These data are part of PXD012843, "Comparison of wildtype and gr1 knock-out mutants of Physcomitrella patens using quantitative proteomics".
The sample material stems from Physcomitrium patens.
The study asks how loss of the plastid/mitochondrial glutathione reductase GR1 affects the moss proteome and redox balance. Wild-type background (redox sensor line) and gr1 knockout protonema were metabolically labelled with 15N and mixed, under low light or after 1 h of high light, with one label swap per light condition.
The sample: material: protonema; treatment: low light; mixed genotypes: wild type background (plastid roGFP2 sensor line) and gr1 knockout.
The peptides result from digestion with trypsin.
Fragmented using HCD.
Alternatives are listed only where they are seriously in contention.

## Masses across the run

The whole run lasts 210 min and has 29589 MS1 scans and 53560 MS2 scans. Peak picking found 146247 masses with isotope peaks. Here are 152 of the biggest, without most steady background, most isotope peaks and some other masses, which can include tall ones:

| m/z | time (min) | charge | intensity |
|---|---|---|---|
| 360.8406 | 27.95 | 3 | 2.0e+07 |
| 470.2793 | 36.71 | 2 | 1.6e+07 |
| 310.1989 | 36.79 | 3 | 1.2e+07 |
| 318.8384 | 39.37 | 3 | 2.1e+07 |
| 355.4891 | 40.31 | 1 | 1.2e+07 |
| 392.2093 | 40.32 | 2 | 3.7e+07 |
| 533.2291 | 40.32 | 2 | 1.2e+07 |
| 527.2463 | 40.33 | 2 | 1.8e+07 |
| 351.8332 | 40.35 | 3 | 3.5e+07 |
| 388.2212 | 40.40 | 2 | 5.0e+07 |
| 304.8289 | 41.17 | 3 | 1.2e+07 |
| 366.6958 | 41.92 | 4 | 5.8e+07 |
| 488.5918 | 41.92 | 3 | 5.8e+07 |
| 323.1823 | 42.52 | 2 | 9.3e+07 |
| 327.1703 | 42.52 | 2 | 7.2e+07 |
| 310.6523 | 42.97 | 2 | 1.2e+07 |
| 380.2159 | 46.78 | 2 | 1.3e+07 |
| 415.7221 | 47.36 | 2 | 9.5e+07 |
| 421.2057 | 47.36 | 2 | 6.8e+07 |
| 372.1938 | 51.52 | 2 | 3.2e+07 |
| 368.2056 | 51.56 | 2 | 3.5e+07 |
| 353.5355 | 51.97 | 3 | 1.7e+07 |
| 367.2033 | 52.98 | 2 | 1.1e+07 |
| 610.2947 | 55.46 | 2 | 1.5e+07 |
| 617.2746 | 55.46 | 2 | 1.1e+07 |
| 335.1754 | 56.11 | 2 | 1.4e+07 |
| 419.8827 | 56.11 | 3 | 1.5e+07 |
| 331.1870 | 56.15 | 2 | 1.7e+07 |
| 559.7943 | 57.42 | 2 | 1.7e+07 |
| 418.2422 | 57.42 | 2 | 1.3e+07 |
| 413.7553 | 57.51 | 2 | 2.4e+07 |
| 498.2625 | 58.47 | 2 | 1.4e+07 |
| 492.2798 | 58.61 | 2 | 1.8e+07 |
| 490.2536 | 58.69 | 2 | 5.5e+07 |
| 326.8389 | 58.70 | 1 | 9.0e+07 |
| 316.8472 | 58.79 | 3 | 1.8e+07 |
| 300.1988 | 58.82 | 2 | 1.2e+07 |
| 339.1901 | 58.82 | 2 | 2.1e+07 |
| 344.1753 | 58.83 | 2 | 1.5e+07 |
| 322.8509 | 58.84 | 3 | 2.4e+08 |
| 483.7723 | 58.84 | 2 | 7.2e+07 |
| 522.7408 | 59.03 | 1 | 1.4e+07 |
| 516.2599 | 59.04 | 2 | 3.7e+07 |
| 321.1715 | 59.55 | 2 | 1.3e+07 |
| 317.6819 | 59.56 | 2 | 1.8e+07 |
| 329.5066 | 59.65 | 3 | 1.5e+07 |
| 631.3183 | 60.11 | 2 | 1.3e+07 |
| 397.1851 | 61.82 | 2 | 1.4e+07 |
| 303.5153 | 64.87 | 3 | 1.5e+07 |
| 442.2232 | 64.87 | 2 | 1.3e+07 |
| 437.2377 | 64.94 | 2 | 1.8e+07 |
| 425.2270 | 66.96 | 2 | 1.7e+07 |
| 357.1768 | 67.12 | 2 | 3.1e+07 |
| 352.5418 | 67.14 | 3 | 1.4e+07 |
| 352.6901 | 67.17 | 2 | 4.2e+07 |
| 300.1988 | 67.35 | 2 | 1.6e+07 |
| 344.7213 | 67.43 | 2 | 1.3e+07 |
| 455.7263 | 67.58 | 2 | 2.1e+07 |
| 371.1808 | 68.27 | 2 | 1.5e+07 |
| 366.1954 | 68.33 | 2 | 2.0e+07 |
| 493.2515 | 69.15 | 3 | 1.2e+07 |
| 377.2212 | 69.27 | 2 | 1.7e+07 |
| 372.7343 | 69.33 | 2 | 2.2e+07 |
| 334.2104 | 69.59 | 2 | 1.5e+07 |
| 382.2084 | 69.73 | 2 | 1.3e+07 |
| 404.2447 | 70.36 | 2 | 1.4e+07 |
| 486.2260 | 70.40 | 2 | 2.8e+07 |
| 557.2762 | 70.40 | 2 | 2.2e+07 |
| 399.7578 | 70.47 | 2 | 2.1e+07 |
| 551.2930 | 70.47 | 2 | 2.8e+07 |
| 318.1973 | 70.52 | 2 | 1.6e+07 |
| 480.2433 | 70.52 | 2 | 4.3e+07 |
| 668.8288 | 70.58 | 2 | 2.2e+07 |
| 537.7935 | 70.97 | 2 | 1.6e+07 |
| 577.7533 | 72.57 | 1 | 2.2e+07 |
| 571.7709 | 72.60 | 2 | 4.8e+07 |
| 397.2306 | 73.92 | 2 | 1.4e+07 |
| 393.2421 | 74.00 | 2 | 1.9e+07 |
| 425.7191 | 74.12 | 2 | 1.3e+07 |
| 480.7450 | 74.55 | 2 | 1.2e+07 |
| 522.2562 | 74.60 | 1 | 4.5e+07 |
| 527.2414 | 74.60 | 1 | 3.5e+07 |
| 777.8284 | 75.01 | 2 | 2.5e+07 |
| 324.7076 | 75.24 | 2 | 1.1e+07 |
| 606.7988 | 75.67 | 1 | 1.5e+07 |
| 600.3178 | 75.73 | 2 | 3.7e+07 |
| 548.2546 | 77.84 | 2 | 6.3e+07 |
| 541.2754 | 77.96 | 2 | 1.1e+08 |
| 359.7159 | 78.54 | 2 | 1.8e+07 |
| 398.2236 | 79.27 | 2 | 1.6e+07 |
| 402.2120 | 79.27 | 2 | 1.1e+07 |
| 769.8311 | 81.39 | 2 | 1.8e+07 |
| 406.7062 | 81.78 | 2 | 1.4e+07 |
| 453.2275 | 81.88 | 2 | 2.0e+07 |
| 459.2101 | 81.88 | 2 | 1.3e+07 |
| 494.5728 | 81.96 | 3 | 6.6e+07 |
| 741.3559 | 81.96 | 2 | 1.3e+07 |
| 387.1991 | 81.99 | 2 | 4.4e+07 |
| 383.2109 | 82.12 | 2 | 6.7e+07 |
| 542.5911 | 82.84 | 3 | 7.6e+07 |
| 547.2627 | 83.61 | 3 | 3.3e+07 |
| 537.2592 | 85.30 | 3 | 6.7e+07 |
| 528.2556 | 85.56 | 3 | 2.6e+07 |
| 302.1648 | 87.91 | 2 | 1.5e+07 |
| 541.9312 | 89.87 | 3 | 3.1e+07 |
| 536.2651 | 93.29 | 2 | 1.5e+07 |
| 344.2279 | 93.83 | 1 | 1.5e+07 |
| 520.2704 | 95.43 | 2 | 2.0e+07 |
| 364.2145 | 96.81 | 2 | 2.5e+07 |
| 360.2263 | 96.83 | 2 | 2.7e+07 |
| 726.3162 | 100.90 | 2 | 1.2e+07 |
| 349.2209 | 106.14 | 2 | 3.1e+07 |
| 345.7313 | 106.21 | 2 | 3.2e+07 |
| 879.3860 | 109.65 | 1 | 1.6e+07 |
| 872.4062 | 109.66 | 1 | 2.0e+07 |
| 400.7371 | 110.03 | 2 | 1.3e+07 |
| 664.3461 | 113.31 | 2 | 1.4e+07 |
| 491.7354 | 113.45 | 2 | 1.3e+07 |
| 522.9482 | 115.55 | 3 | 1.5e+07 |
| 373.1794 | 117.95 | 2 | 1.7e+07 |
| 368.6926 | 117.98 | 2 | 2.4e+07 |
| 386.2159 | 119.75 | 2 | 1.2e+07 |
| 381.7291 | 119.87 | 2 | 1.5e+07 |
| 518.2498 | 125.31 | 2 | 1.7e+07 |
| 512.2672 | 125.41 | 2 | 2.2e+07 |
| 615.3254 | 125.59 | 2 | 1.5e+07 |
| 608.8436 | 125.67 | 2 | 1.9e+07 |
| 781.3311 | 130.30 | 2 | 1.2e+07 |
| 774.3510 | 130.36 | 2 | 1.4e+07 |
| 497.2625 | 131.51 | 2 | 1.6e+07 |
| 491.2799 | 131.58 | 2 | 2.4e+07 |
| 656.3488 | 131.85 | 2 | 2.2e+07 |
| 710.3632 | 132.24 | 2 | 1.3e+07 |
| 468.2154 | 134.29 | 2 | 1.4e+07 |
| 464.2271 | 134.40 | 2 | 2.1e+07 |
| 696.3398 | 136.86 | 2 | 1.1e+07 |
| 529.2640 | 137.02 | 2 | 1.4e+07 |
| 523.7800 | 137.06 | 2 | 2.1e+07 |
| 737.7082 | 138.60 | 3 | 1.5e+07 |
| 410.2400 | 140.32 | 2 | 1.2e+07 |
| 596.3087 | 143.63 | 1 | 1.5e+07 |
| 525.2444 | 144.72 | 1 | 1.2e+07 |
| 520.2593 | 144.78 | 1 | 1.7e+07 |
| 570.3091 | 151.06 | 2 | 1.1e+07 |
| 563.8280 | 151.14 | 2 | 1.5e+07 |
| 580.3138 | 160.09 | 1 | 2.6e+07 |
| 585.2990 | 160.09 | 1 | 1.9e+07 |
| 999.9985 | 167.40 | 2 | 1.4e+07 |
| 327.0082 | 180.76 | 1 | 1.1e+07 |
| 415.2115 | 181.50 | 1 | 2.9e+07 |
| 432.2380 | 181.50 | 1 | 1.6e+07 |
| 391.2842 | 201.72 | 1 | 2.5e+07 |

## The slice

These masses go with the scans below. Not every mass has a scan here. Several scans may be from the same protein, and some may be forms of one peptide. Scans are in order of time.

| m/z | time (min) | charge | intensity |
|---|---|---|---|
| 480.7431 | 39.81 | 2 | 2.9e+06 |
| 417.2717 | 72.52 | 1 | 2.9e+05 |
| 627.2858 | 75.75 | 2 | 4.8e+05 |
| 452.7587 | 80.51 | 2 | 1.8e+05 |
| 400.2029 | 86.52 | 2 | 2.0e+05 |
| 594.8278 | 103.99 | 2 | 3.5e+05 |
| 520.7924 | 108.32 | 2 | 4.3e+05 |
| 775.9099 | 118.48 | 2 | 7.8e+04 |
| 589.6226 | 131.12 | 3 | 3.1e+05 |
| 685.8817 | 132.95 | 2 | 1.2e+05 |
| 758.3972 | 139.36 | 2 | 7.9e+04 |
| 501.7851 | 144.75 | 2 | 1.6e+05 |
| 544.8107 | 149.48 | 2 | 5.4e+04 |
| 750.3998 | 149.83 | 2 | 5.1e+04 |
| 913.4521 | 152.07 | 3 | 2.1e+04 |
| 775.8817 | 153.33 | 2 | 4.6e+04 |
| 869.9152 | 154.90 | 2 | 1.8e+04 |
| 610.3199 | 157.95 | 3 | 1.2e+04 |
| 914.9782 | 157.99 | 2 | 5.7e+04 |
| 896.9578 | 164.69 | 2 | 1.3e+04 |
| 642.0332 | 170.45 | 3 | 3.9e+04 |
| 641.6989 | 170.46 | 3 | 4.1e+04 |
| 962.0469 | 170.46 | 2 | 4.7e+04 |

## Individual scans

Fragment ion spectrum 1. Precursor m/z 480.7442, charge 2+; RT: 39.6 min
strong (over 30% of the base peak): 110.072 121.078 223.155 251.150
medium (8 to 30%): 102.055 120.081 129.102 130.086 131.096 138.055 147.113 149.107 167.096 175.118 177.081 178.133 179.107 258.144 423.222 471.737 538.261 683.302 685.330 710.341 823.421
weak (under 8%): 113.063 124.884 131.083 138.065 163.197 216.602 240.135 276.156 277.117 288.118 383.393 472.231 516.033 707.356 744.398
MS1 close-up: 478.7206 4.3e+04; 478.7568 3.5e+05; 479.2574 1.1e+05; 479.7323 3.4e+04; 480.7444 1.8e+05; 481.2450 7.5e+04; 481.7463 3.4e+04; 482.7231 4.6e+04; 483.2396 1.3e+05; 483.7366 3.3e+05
Hits:
1) HLTGEFEK (confidence 99%)
From: GTP-binding nuclear protein (LOC112286279, A9RUE9)
Peak assignments: imm(E) (102.06) | imm(H) (110.07) | imm(F) (120.08) | y1-H2O (129.10) | y1-NH3 (130.09) | y1 (147.11) | a2 (223.16) | b2 (251.15) | y2-H2O (258.14) | y2 (276.16) | internal-EF (277.12) | internal-TGE (288.12) | y3 (423.22) | precursor-H2O 2+ (471.74) | precursor-NH3 2+ (472.23) | b5 (538.26) | b6 (685.33) | y6 (710.34) | y7 (823.42)

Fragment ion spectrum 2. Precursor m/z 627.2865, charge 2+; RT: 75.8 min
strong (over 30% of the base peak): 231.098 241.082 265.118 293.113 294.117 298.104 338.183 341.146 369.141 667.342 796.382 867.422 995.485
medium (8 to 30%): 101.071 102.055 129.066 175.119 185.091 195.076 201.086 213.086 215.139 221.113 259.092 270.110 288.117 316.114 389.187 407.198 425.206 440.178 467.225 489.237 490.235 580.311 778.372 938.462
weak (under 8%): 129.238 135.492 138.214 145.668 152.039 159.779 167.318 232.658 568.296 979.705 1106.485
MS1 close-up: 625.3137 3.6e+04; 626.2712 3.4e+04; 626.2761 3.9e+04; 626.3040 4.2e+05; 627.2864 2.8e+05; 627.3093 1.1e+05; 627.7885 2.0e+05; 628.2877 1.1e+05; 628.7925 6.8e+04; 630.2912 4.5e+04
Hits:
1) EEGAAESLEYR (confidence 99%)
From: inorganic diphosphatase (LOC112282889, A0A2K1KKI7)
Peak assignments: internal-GA-CO (101.07) | a1 (102.06) | internal-GA (129.07) | y1 (175.12) | internal-AE (201.09) | a2 (231.10) | b2-H2O (241.08) | b2 (259.09) | internal-EY-CO (265.12) | a3 (288.12) | internal-EY (293.11) | b3-H2O (298.10) | b3 (316.11) | y2 (338.18) | b4-H2O (369.14) | y7-H2O 2+ (425.21) | b5-H2O (440.18) | y3 (467.23) | y9-H2O 2+ (489.24) | y4 (580.31) | y5 (667.34) | y6-H2O (778.37) | y6 (796.38) | y7 (867.42) | y8 (938.46) | y9 (995.49)

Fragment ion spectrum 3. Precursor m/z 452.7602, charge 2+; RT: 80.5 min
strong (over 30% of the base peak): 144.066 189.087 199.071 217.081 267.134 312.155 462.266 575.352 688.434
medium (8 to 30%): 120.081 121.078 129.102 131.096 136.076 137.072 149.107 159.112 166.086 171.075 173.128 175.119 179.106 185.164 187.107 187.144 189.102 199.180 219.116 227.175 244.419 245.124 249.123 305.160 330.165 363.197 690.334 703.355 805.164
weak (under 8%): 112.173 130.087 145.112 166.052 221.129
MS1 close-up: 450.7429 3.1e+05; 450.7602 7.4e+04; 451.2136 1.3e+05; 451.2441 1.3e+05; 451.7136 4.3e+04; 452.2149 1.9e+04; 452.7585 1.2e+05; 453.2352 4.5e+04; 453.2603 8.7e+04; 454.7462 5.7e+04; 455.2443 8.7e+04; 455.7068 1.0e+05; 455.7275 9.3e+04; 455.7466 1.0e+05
Hits:
1) DTLIVTSR (confidence 99%)
From: L-threonate dehydrogenase (LOC112275917, A0A2K1IJ05)
Peak assignments: y1 (175.12) | a2 (189.09) | b2-H2O (199.07) | internal-LI-CO (199.18) | b2 (217.08) | internal-LI (227.18) | y2-NH3 (245.12) | b3-H2O (312.16) | b3 (330.17) | y3 (363.20) | y4 (462.27) | y5 (575.35) | y6 (688.43)

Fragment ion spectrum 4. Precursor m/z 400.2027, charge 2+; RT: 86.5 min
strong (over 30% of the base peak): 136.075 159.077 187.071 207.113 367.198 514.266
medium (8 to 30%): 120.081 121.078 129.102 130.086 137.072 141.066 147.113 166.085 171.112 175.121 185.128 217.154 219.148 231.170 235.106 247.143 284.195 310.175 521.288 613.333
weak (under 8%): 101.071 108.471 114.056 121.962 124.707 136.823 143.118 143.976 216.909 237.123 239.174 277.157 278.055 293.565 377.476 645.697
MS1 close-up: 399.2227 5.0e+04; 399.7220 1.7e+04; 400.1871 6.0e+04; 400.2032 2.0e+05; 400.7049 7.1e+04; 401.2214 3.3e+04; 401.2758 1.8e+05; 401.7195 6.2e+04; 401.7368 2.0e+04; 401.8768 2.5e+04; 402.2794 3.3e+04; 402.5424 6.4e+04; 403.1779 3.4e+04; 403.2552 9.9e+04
Hits:
1) DAVFGYK (confidence 99%)
From: L-threonate dehydrogenase (LOC112275917, A0A2K1IJ05)
Peak assignments: imm(F) (120.08) | y1-H2O (129.10) | y1-NH3 (130.09) | imm(Y) (136.08) | internal-AV-CO (143.12) | y1 (147.11) | a2 (159.08) | internal-AV (171.11) | b2 (187.07) | internal-VF-CO (219.15) | internal-VF (247.14) | y2 (310.18) | y3 (367.20) | y4 (514.27) | y5 (613.33)

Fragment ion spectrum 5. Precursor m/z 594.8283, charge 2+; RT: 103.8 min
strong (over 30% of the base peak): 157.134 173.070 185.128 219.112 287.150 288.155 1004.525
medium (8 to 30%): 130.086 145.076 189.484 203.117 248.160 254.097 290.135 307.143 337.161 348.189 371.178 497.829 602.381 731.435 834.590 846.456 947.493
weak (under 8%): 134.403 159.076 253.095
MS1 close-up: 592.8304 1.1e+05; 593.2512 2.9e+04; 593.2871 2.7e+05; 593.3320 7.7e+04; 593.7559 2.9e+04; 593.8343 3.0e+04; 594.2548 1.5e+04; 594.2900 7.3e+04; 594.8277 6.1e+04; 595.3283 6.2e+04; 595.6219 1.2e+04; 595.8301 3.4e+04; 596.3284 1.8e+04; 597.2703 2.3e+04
Hits:
1) ALGTDEAVALTK (confidence 99%)
From: L-threonate dehydrogenase (LOC112275917, A0A2K1IJ05)
Peak assignments: y1-NH3 (130.09) | a2 (157.13) | b2 (185.13) | y2 (248.16) | y6 (602.38) | y7 (731.44) | y8 (846.46) | y10 (1004.53)

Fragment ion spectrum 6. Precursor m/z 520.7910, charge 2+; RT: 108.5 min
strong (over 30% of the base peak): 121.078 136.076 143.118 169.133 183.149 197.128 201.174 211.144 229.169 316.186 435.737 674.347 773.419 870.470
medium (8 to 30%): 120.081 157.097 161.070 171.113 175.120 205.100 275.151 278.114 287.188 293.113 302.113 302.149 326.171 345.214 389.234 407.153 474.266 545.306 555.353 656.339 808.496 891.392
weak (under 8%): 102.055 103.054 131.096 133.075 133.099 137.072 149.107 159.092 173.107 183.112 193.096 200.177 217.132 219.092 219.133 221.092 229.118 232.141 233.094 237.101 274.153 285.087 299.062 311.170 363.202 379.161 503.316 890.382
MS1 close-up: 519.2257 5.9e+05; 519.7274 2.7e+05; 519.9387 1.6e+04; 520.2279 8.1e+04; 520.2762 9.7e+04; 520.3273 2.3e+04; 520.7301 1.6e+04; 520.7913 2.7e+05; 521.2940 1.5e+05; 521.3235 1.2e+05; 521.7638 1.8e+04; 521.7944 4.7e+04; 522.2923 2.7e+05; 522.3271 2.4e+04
Hits:
1) GLPVEAEIGR (confidence 99%)
From: L-threonate dehydrogenase (LOC112275917, A0A2K1IJ05)
Peak assignments: imm(E) (102.06) | a2 (143.12) | b2 (171.11) | y1 (175.12) | y2 (232.14) | internal-PVE (326.17) | y8 2+ (435.74) | y4 (474.27) | y5 (545.31) | y6-H2O (656.34) | y6 (674.35) | y7 (773.42) | y8 (870.47)

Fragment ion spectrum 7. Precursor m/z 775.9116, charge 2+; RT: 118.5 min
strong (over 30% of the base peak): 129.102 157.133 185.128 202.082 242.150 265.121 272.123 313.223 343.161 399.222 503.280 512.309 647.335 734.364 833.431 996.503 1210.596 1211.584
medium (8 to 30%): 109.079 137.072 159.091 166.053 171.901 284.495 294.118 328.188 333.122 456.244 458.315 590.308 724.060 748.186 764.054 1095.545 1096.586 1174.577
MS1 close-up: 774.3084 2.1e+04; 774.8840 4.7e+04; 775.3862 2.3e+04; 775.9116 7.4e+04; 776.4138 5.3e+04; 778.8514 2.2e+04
Hits:
1) LAGVDVYVSGSPTASK (confidence 99%)
From: Dienelactone hydrolase domain-containing protein (LOC112273253, A0A2K1IWC1)
Peak assignments: y1-H2O (129.10) | a2 (157.13) | b2 (185.13) | b3 (242.15) | internal-GVD (272.12) | internal-AGVD (343.16) | b5 (456.24) | y5 (503.28) | y6 (590.31) | y7 (647.34) | y8 (734.36) | y9 (833.43) | y10 (996.50) | y12 (1210.60)

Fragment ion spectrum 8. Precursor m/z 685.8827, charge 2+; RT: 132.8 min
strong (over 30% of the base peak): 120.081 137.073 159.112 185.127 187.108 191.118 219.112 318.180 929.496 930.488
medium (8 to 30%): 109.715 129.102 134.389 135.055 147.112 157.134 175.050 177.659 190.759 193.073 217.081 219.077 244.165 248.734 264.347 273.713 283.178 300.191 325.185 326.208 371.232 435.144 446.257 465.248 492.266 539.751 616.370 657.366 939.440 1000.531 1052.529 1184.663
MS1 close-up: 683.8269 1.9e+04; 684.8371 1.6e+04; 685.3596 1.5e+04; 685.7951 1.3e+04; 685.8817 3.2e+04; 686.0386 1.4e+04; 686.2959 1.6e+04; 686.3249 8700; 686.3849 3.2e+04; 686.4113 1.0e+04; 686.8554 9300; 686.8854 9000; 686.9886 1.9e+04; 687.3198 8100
Hits:
1) SVLAAPTDGIGELK (confidence 99%)
From: Dienelactone hydrolase domain-containing protein (LOC112273253, A0A2K1IWC1)
Peak assignments: y1-H2O (129.10) | y1 (147.11) | a2 (159.11) | b2 (187.11) | b3 (300.19) | b4 (371.23) | y4 (446.26) | y9 2+ (465.25) | y6 (616.37) | y9 (929.50) | y10 (1000.53) | y12 (1184.66)

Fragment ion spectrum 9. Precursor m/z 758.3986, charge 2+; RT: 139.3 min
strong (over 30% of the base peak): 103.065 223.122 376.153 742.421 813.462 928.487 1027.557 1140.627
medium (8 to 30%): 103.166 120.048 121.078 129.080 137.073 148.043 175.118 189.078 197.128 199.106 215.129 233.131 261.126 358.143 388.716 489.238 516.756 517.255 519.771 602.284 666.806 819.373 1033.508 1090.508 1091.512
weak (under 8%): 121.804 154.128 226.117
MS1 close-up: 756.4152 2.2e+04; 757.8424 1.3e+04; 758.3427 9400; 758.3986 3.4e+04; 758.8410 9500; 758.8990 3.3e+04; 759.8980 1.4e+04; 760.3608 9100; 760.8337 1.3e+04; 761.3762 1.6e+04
Hits:
1) DLM[+15.9949]LVDAPVSGGVAR (confidence 90%)
From: L-threonate dehydrogenase (LOC112275917, A0A2K1IJ05)
Peak assignments: y1 (175.12) | internal-PV (197.13) | internal-LM[+15.9949]-CO (233.13) | internal-LM[+15.9949] (261.13) | b3-H2O (358.14) | b3 (376.15) | b4 (489.24) | y8 (742.42) | y9 (813.46) | y10 (928.49) | y11 (1027.56) | y12 (1140.63)

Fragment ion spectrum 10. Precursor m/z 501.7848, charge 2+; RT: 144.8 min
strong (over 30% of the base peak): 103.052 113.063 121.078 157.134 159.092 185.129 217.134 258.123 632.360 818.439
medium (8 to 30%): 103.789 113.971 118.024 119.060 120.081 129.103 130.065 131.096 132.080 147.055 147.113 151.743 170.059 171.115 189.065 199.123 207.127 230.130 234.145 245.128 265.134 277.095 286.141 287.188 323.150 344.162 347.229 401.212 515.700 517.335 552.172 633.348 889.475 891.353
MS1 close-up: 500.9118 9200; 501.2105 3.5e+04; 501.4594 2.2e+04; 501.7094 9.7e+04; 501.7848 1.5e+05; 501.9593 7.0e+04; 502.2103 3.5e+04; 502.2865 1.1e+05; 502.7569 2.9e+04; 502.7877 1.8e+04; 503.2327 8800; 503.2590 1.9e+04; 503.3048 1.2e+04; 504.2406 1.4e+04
Hits:
1) LAWDGLLSK (confidence 99%)
From: 6-phosphogluconolactonase (LOC112292866, A0A2K1L4M1)
Peak assignments: y1-H2O (129.10) | y1 (147.11) | a2 (157.13) | imm(W) (159.09) | b2 (185.13) | y2 (234.15) | internal-DGL (286.14) | y3 (347.23) | y7-NH3 2+ (401.21) | y5 (517.34) | y6 (632.36) | y7 (818.44) | y8 (889.48)

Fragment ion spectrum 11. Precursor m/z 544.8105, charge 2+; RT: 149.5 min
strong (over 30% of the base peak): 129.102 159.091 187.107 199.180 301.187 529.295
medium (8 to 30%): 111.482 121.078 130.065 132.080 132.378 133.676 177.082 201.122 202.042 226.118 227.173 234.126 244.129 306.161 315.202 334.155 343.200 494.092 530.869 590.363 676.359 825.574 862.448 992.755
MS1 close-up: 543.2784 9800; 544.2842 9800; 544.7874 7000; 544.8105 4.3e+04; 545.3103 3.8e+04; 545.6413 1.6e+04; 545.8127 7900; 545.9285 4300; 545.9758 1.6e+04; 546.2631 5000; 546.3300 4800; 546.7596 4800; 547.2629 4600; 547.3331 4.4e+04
Hits:
1) LIWFVDKPA (confidence 99%)
From: 6-phosphogluconolactonase (LOC112292866, A0A2K1L4M1)
Peak assignments: imm(W) (159.09) | y2 (187.11) | a2 (199.18) | b2 (227.17) | internal-DK (244.13) | internal-WF-CO (306.16) | y3 (315.20) | internal-WF (334.16) | y5 (529.30) | y6 (676.36) | y7 (862.45)

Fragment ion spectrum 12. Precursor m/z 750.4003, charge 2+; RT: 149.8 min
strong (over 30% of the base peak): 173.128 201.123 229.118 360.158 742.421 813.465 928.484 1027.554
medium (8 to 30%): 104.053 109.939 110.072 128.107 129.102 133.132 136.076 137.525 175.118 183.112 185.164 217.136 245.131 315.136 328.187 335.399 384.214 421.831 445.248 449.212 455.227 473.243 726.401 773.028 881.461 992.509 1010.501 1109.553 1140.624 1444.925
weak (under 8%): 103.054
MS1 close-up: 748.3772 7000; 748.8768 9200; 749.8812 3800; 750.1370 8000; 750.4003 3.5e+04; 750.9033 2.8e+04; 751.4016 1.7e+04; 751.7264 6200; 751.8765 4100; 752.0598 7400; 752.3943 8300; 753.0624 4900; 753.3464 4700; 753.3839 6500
Compared with scan 9, the neutral mass is about 16.00 Da lighter. Shared peaks include scan 9's y1, y8, y9, y10, y11 and y12. Moved by the same mass: scan 9's b3 to 360.16, b4 to 473.24.
Hits:
1) DLMLVDAPVSGGVAR (confidence 99%)
From: L-threonate dehydrogenase (LOC112275917, A0A2K1IJ05)
Peak assignments: imm(M) (104.05) | y1 (175.12) | a2 (201.12) | internal-LM-CO (217.14) | b2 (229.12) | internal-LM (245.13) | internal-LVD (328.19) | b3 (360.16) | a4 (445.25) | b4-H2O (455.23) | b4 (473.24) | y8 (742.42) | y9 (813.47) | y10 (928.48) | y11 (1027.55) | y12 (1140.62)

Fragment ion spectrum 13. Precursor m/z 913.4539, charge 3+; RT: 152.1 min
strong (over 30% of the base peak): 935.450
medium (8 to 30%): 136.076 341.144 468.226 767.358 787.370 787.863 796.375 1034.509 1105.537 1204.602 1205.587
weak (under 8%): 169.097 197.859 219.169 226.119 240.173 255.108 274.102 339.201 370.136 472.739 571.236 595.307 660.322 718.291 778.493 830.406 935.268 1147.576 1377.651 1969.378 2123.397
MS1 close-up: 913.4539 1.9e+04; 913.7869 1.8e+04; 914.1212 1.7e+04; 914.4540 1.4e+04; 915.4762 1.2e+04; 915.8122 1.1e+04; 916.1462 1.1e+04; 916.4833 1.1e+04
Hits:
1) YTINDVHYVVDGNTLVPAGDTEFAK (confidence 90%)
From: L-threonate dehydrogenase (LOC112275917, A0A2K1IJ05)
Peak assignments: imm(Y) (136.08) | internal-PA (169.10) | internal-PAG (226.12) | internal-GDT (274.10) | internal-PAGD (341.14) | y9 2+ (468.23) | internal-PAGDTE (571.24) | y5 (595.31) | b11 2+ (660.32) | y7 (767.36) | b14-H2O 2+ (787.37) | b14-NH3 2+ (787.86) | b14 2+ (796.38) | y9 (935.45) | y10 (1034.51) | b9 (1105.54) | b10 (1204.60)

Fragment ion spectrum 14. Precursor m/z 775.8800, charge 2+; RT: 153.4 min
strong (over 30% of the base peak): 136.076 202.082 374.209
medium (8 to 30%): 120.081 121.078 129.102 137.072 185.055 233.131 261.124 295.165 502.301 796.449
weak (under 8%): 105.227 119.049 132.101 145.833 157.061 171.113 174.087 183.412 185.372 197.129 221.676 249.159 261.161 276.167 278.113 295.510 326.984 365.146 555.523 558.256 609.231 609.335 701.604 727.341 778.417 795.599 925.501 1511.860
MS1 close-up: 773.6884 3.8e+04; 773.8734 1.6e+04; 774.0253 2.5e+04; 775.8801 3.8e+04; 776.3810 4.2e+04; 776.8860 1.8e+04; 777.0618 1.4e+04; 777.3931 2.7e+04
Hits:
1) SNYNFEKPYLYL (confidence 99%)
From: GTP-binding nuclear protein (LOC112286279, A9RUE9)
Peak assignments: imm(F) (120.08) | y1 (132.10) | imm(Y) (136.08) | a2 (174.09) | b2-NH3 (185.06) | b2 (202.08) | internal-PY (261.12) | internal-NY (278.11) | y2 (295.17) | b3 (365.15) | internal-PYL (374.21) | internal-KPYL (502.30) | b5-NH3 (609.23) | y6 (796.45) | y7 (925.50)

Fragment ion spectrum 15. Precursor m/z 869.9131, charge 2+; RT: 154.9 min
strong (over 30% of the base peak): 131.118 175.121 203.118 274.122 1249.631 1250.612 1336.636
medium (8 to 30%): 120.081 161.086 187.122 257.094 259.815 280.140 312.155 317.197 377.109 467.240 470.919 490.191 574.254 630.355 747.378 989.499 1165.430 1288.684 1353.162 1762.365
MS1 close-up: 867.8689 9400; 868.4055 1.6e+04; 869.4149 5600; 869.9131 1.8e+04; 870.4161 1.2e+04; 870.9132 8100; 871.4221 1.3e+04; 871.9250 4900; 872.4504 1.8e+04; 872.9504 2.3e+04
Hits:
1) LC[+57.0215]ESPYLESIDWAR (confidence 90%)
From: 6-phosphogluconolactonase (LOC112292866, A0A2K1L4M1)
Peak assignments: y1 (175.12) | b2 (274.12) | internal-C[+57.0215]ES (377.11) | b4 (490.19) | y6 (747.38) | y8 (989.50) | y10 (1249.63) | y11 (1336.64)

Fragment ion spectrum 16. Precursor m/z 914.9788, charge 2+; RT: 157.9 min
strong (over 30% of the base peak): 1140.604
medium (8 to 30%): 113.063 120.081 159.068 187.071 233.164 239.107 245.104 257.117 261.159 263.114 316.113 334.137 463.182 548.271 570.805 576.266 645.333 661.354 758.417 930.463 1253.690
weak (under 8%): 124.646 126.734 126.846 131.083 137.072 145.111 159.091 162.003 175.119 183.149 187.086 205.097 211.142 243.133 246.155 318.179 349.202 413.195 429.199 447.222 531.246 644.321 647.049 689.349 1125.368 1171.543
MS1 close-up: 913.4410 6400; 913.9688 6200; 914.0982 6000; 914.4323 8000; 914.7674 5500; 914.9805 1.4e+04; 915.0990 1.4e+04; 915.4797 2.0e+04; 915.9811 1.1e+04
Hits:
1) IFGEELPLGDLPSQSAR (confidence 99%)
From: 6-phosphogluconolactonase (LOC112292866, A0A2K1L4M1)
Peak assignments: imm(F) (120.08) | y1 (175.12) | internal-LP-CO (183.15) | internal-GE (187.07) | internal-FG (205.10) | internal-LP (211.14) | a2 (233.16) | internal-EL (243.13) | y2 (246.16) | b2 (261.16) | internal-GEE (316.11) | b3 (318.18) | internal-FGE (334.14) | internal-GEEL (429.20) | b4 (447.22) | internal-FGEE (463.18) | y5-NH3 (531.25) | y5 (548.27) | y11 2+ (570.81) | b5 (576.27) | y6 (645.33) | a6 (661.35) | b6 (689.35) | y7 (758.42) | y9 (930.46) | y11 (1140.60) | y12 (1253.69)

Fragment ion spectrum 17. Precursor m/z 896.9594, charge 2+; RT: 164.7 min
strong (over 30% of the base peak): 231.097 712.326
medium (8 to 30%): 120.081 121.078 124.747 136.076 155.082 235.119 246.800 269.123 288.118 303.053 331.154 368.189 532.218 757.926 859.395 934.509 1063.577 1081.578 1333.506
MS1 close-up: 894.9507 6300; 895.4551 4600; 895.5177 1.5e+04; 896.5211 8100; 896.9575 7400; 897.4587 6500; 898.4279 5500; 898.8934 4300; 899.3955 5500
Hits:
1) HPNIPYIVFPGNVGGPD (confidence 90%)
From: L-threonate dehydrogenase (LOC112275917, A0A2K1IJ05)
Peak assignments: imm(F) (120.08) | imm(Y) (136.08) | internal-PG (155.08) | y2 (231.10) | b2 (235.12) | internal-PGN (269.12) | y3 (288.12) | b3-H2O (331.15) | internal-PGNV (368.19) | y8 (712.33) | y9 (859.40) | b8 (934.51) | b9-H2O (1063.58) | b9 (1081.58)

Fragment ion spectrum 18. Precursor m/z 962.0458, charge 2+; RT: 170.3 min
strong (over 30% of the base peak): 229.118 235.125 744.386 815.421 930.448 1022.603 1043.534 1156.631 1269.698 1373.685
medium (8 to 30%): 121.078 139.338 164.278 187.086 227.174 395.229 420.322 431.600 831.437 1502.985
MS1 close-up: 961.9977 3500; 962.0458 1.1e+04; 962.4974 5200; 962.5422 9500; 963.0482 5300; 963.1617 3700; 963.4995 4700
Hits:
1) LLEQGLLLLDAPVSGGAEK (confidence 90%)
From: L-threonate dehydrogenase (LOC112275917, A0A2K1IJ05)
Peak assignments: b2 (227.17) | internal-LD (229.12) | y8 (744.39) | y9 (815.42) | y10 (930.45) | y11 (1043.53) | y13 (1269.70)

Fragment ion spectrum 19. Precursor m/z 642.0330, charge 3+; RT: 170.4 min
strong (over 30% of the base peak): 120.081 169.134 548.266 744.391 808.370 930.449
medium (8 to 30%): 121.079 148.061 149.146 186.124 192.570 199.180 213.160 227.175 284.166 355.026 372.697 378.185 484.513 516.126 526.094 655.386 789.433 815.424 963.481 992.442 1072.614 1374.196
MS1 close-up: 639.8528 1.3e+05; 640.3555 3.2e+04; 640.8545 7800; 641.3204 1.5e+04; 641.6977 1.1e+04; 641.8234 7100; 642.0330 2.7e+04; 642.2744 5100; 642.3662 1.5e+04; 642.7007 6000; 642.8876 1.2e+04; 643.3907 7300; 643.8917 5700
Hits:
1) LLEQGLLLLDAPVSGGAEK picked at isotope +1 (confidence 90%)
From: L-threonate dehydrogenase (LOC112275917, A0A2K1IJ05)
Peak assignments: a2 (199.18) | b2 (227.18) | y8 2+ (372.70) | y6 (548.27) | y8 (744.39) | y9 (815.42) | y10 (930.45)

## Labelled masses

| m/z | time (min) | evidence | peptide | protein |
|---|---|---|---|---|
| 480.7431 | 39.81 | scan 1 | HLTGEFEK | GTP-binding nuclear protein (A9RUE9) |
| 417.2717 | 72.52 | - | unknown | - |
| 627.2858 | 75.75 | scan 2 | EEGAAESLEYR | inorganic diphosphatase (A0A2K1KKI7) |
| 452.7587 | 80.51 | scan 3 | DTLIVTSR | L-threonate dehydrogenase (A0A2K1IJ05) |
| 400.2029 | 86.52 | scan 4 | DAVFGYK | L-threonate dehydrogenase (A0A2K1IJ05) |
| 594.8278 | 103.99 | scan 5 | ALGTDEAVALTK | L-threonate dehydrogenase (A0A2K1IJ05) |
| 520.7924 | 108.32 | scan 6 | GLPVEAEIGR | L-threonate dehydrogenase (A0A2K1IJ05) |
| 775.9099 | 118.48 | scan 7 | LAGVDVYVSGSPTASK | Dienelactone hydrolase domain-containing protein (A0A2K1IWC1) |
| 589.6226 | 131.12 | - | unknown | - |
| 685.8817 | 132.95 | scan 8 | SVLAAPTDGIGELK | Dienelactone hydrolase domain-containing protein (A0A2K1IWC1) |
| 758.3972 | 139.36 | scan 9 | DLM[+15.9949]LVDAPVSGGVAR | L-threonate dehydrogenase (A0A2K1IJ05) |
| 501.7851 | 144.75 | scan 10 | LAWDGLLSK | 6-phosphogluconolactonase (A0A2K1L4M1) |
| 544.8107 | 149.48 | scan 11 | LIWFVDKPA | 6-phosphogluconolactonase (A0A2K1L4M1) |
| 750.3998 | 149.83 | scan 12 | DLMLVDAPVSGGVAR | L-threonate dehydrogenase (A0A2K1IJ05) |
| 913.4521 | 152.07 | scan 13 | YTINDVHYVVDGNTLVPAGDTEFAK | L-threonate dehydrogenase (A0A2K1IJ05) |
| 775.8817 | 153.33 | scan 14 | SNYNFEKPYLYL | GTP-binding nuclear protein (A9RUE9) |
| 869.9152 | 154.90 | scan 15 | LC[+57.0215]ESPYLESIDWAR | 6-phosphogluconolactonase (A0A2K1L4M1) |
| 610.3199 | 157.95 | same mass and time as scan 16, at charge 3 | IFGEELPLGDLPSQSAR | 6-phosphogluconolactonase (A0A2K1L4M1) |
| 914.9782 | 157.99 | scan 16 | IFGEELPLGDLPSQSAR | 6-phosphogluconolactonase (A0A2K1L4M1) |
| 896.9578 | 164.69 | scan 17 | HPNIPYIVFPGNVGGPD | L-threonate dehydrogenase (A0A2K1IJ05) |
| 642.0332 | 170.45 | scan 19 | LLEQGLLLLDAPVSGGAEK picked at isotope +1 | L-threonate dehydrogenase (A0A2K1IJ05) |
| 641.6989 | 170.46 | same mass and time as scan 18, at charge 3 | LLEQGLLLLDAPVSGGAEK | L-threonate dehydrogenase (A0A2K1IJ05) |
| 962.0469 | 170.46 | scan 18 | LLEQGLLLLDAPVSGGAEK | L-threonate dehydrogenase (A0A2K1IJ05) |

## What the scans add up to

- Scans 1 and 14: 2 peptides of GTP-binding nuclear protein (LOC112286279, A9RUE9). These scans cover residues 34-41 and 157-168 of its 223 residues.
- Scans 3, 4, 5, 6, 9, 12, 13, 17, 18 and 19: 8 peptides of L-threonate dehydrogenase (LOC112275917, A0A2K1IJ05). These scans cover residues 118-136, 438-452, 724-735, 796-827, 1005-1012, 1090-1106 and 1244-1253 of its 1399 residues.
- Scans 7 and 8: 2 peptides of Dienelactone hydrolase domain-containing protein (LOC112273253, A0A2K1IWC1). These scans cover residues 45-60 and 183-196 of its 250 residues.
- Scans 10, 11, 15 and 16: 4 peptides of 6-phosphogluconolactonase (LOC112292866, A0A2K1L4M1). These scans cover residues 143-156, 178-186, 305-321 and 327-335 of its 339 residues.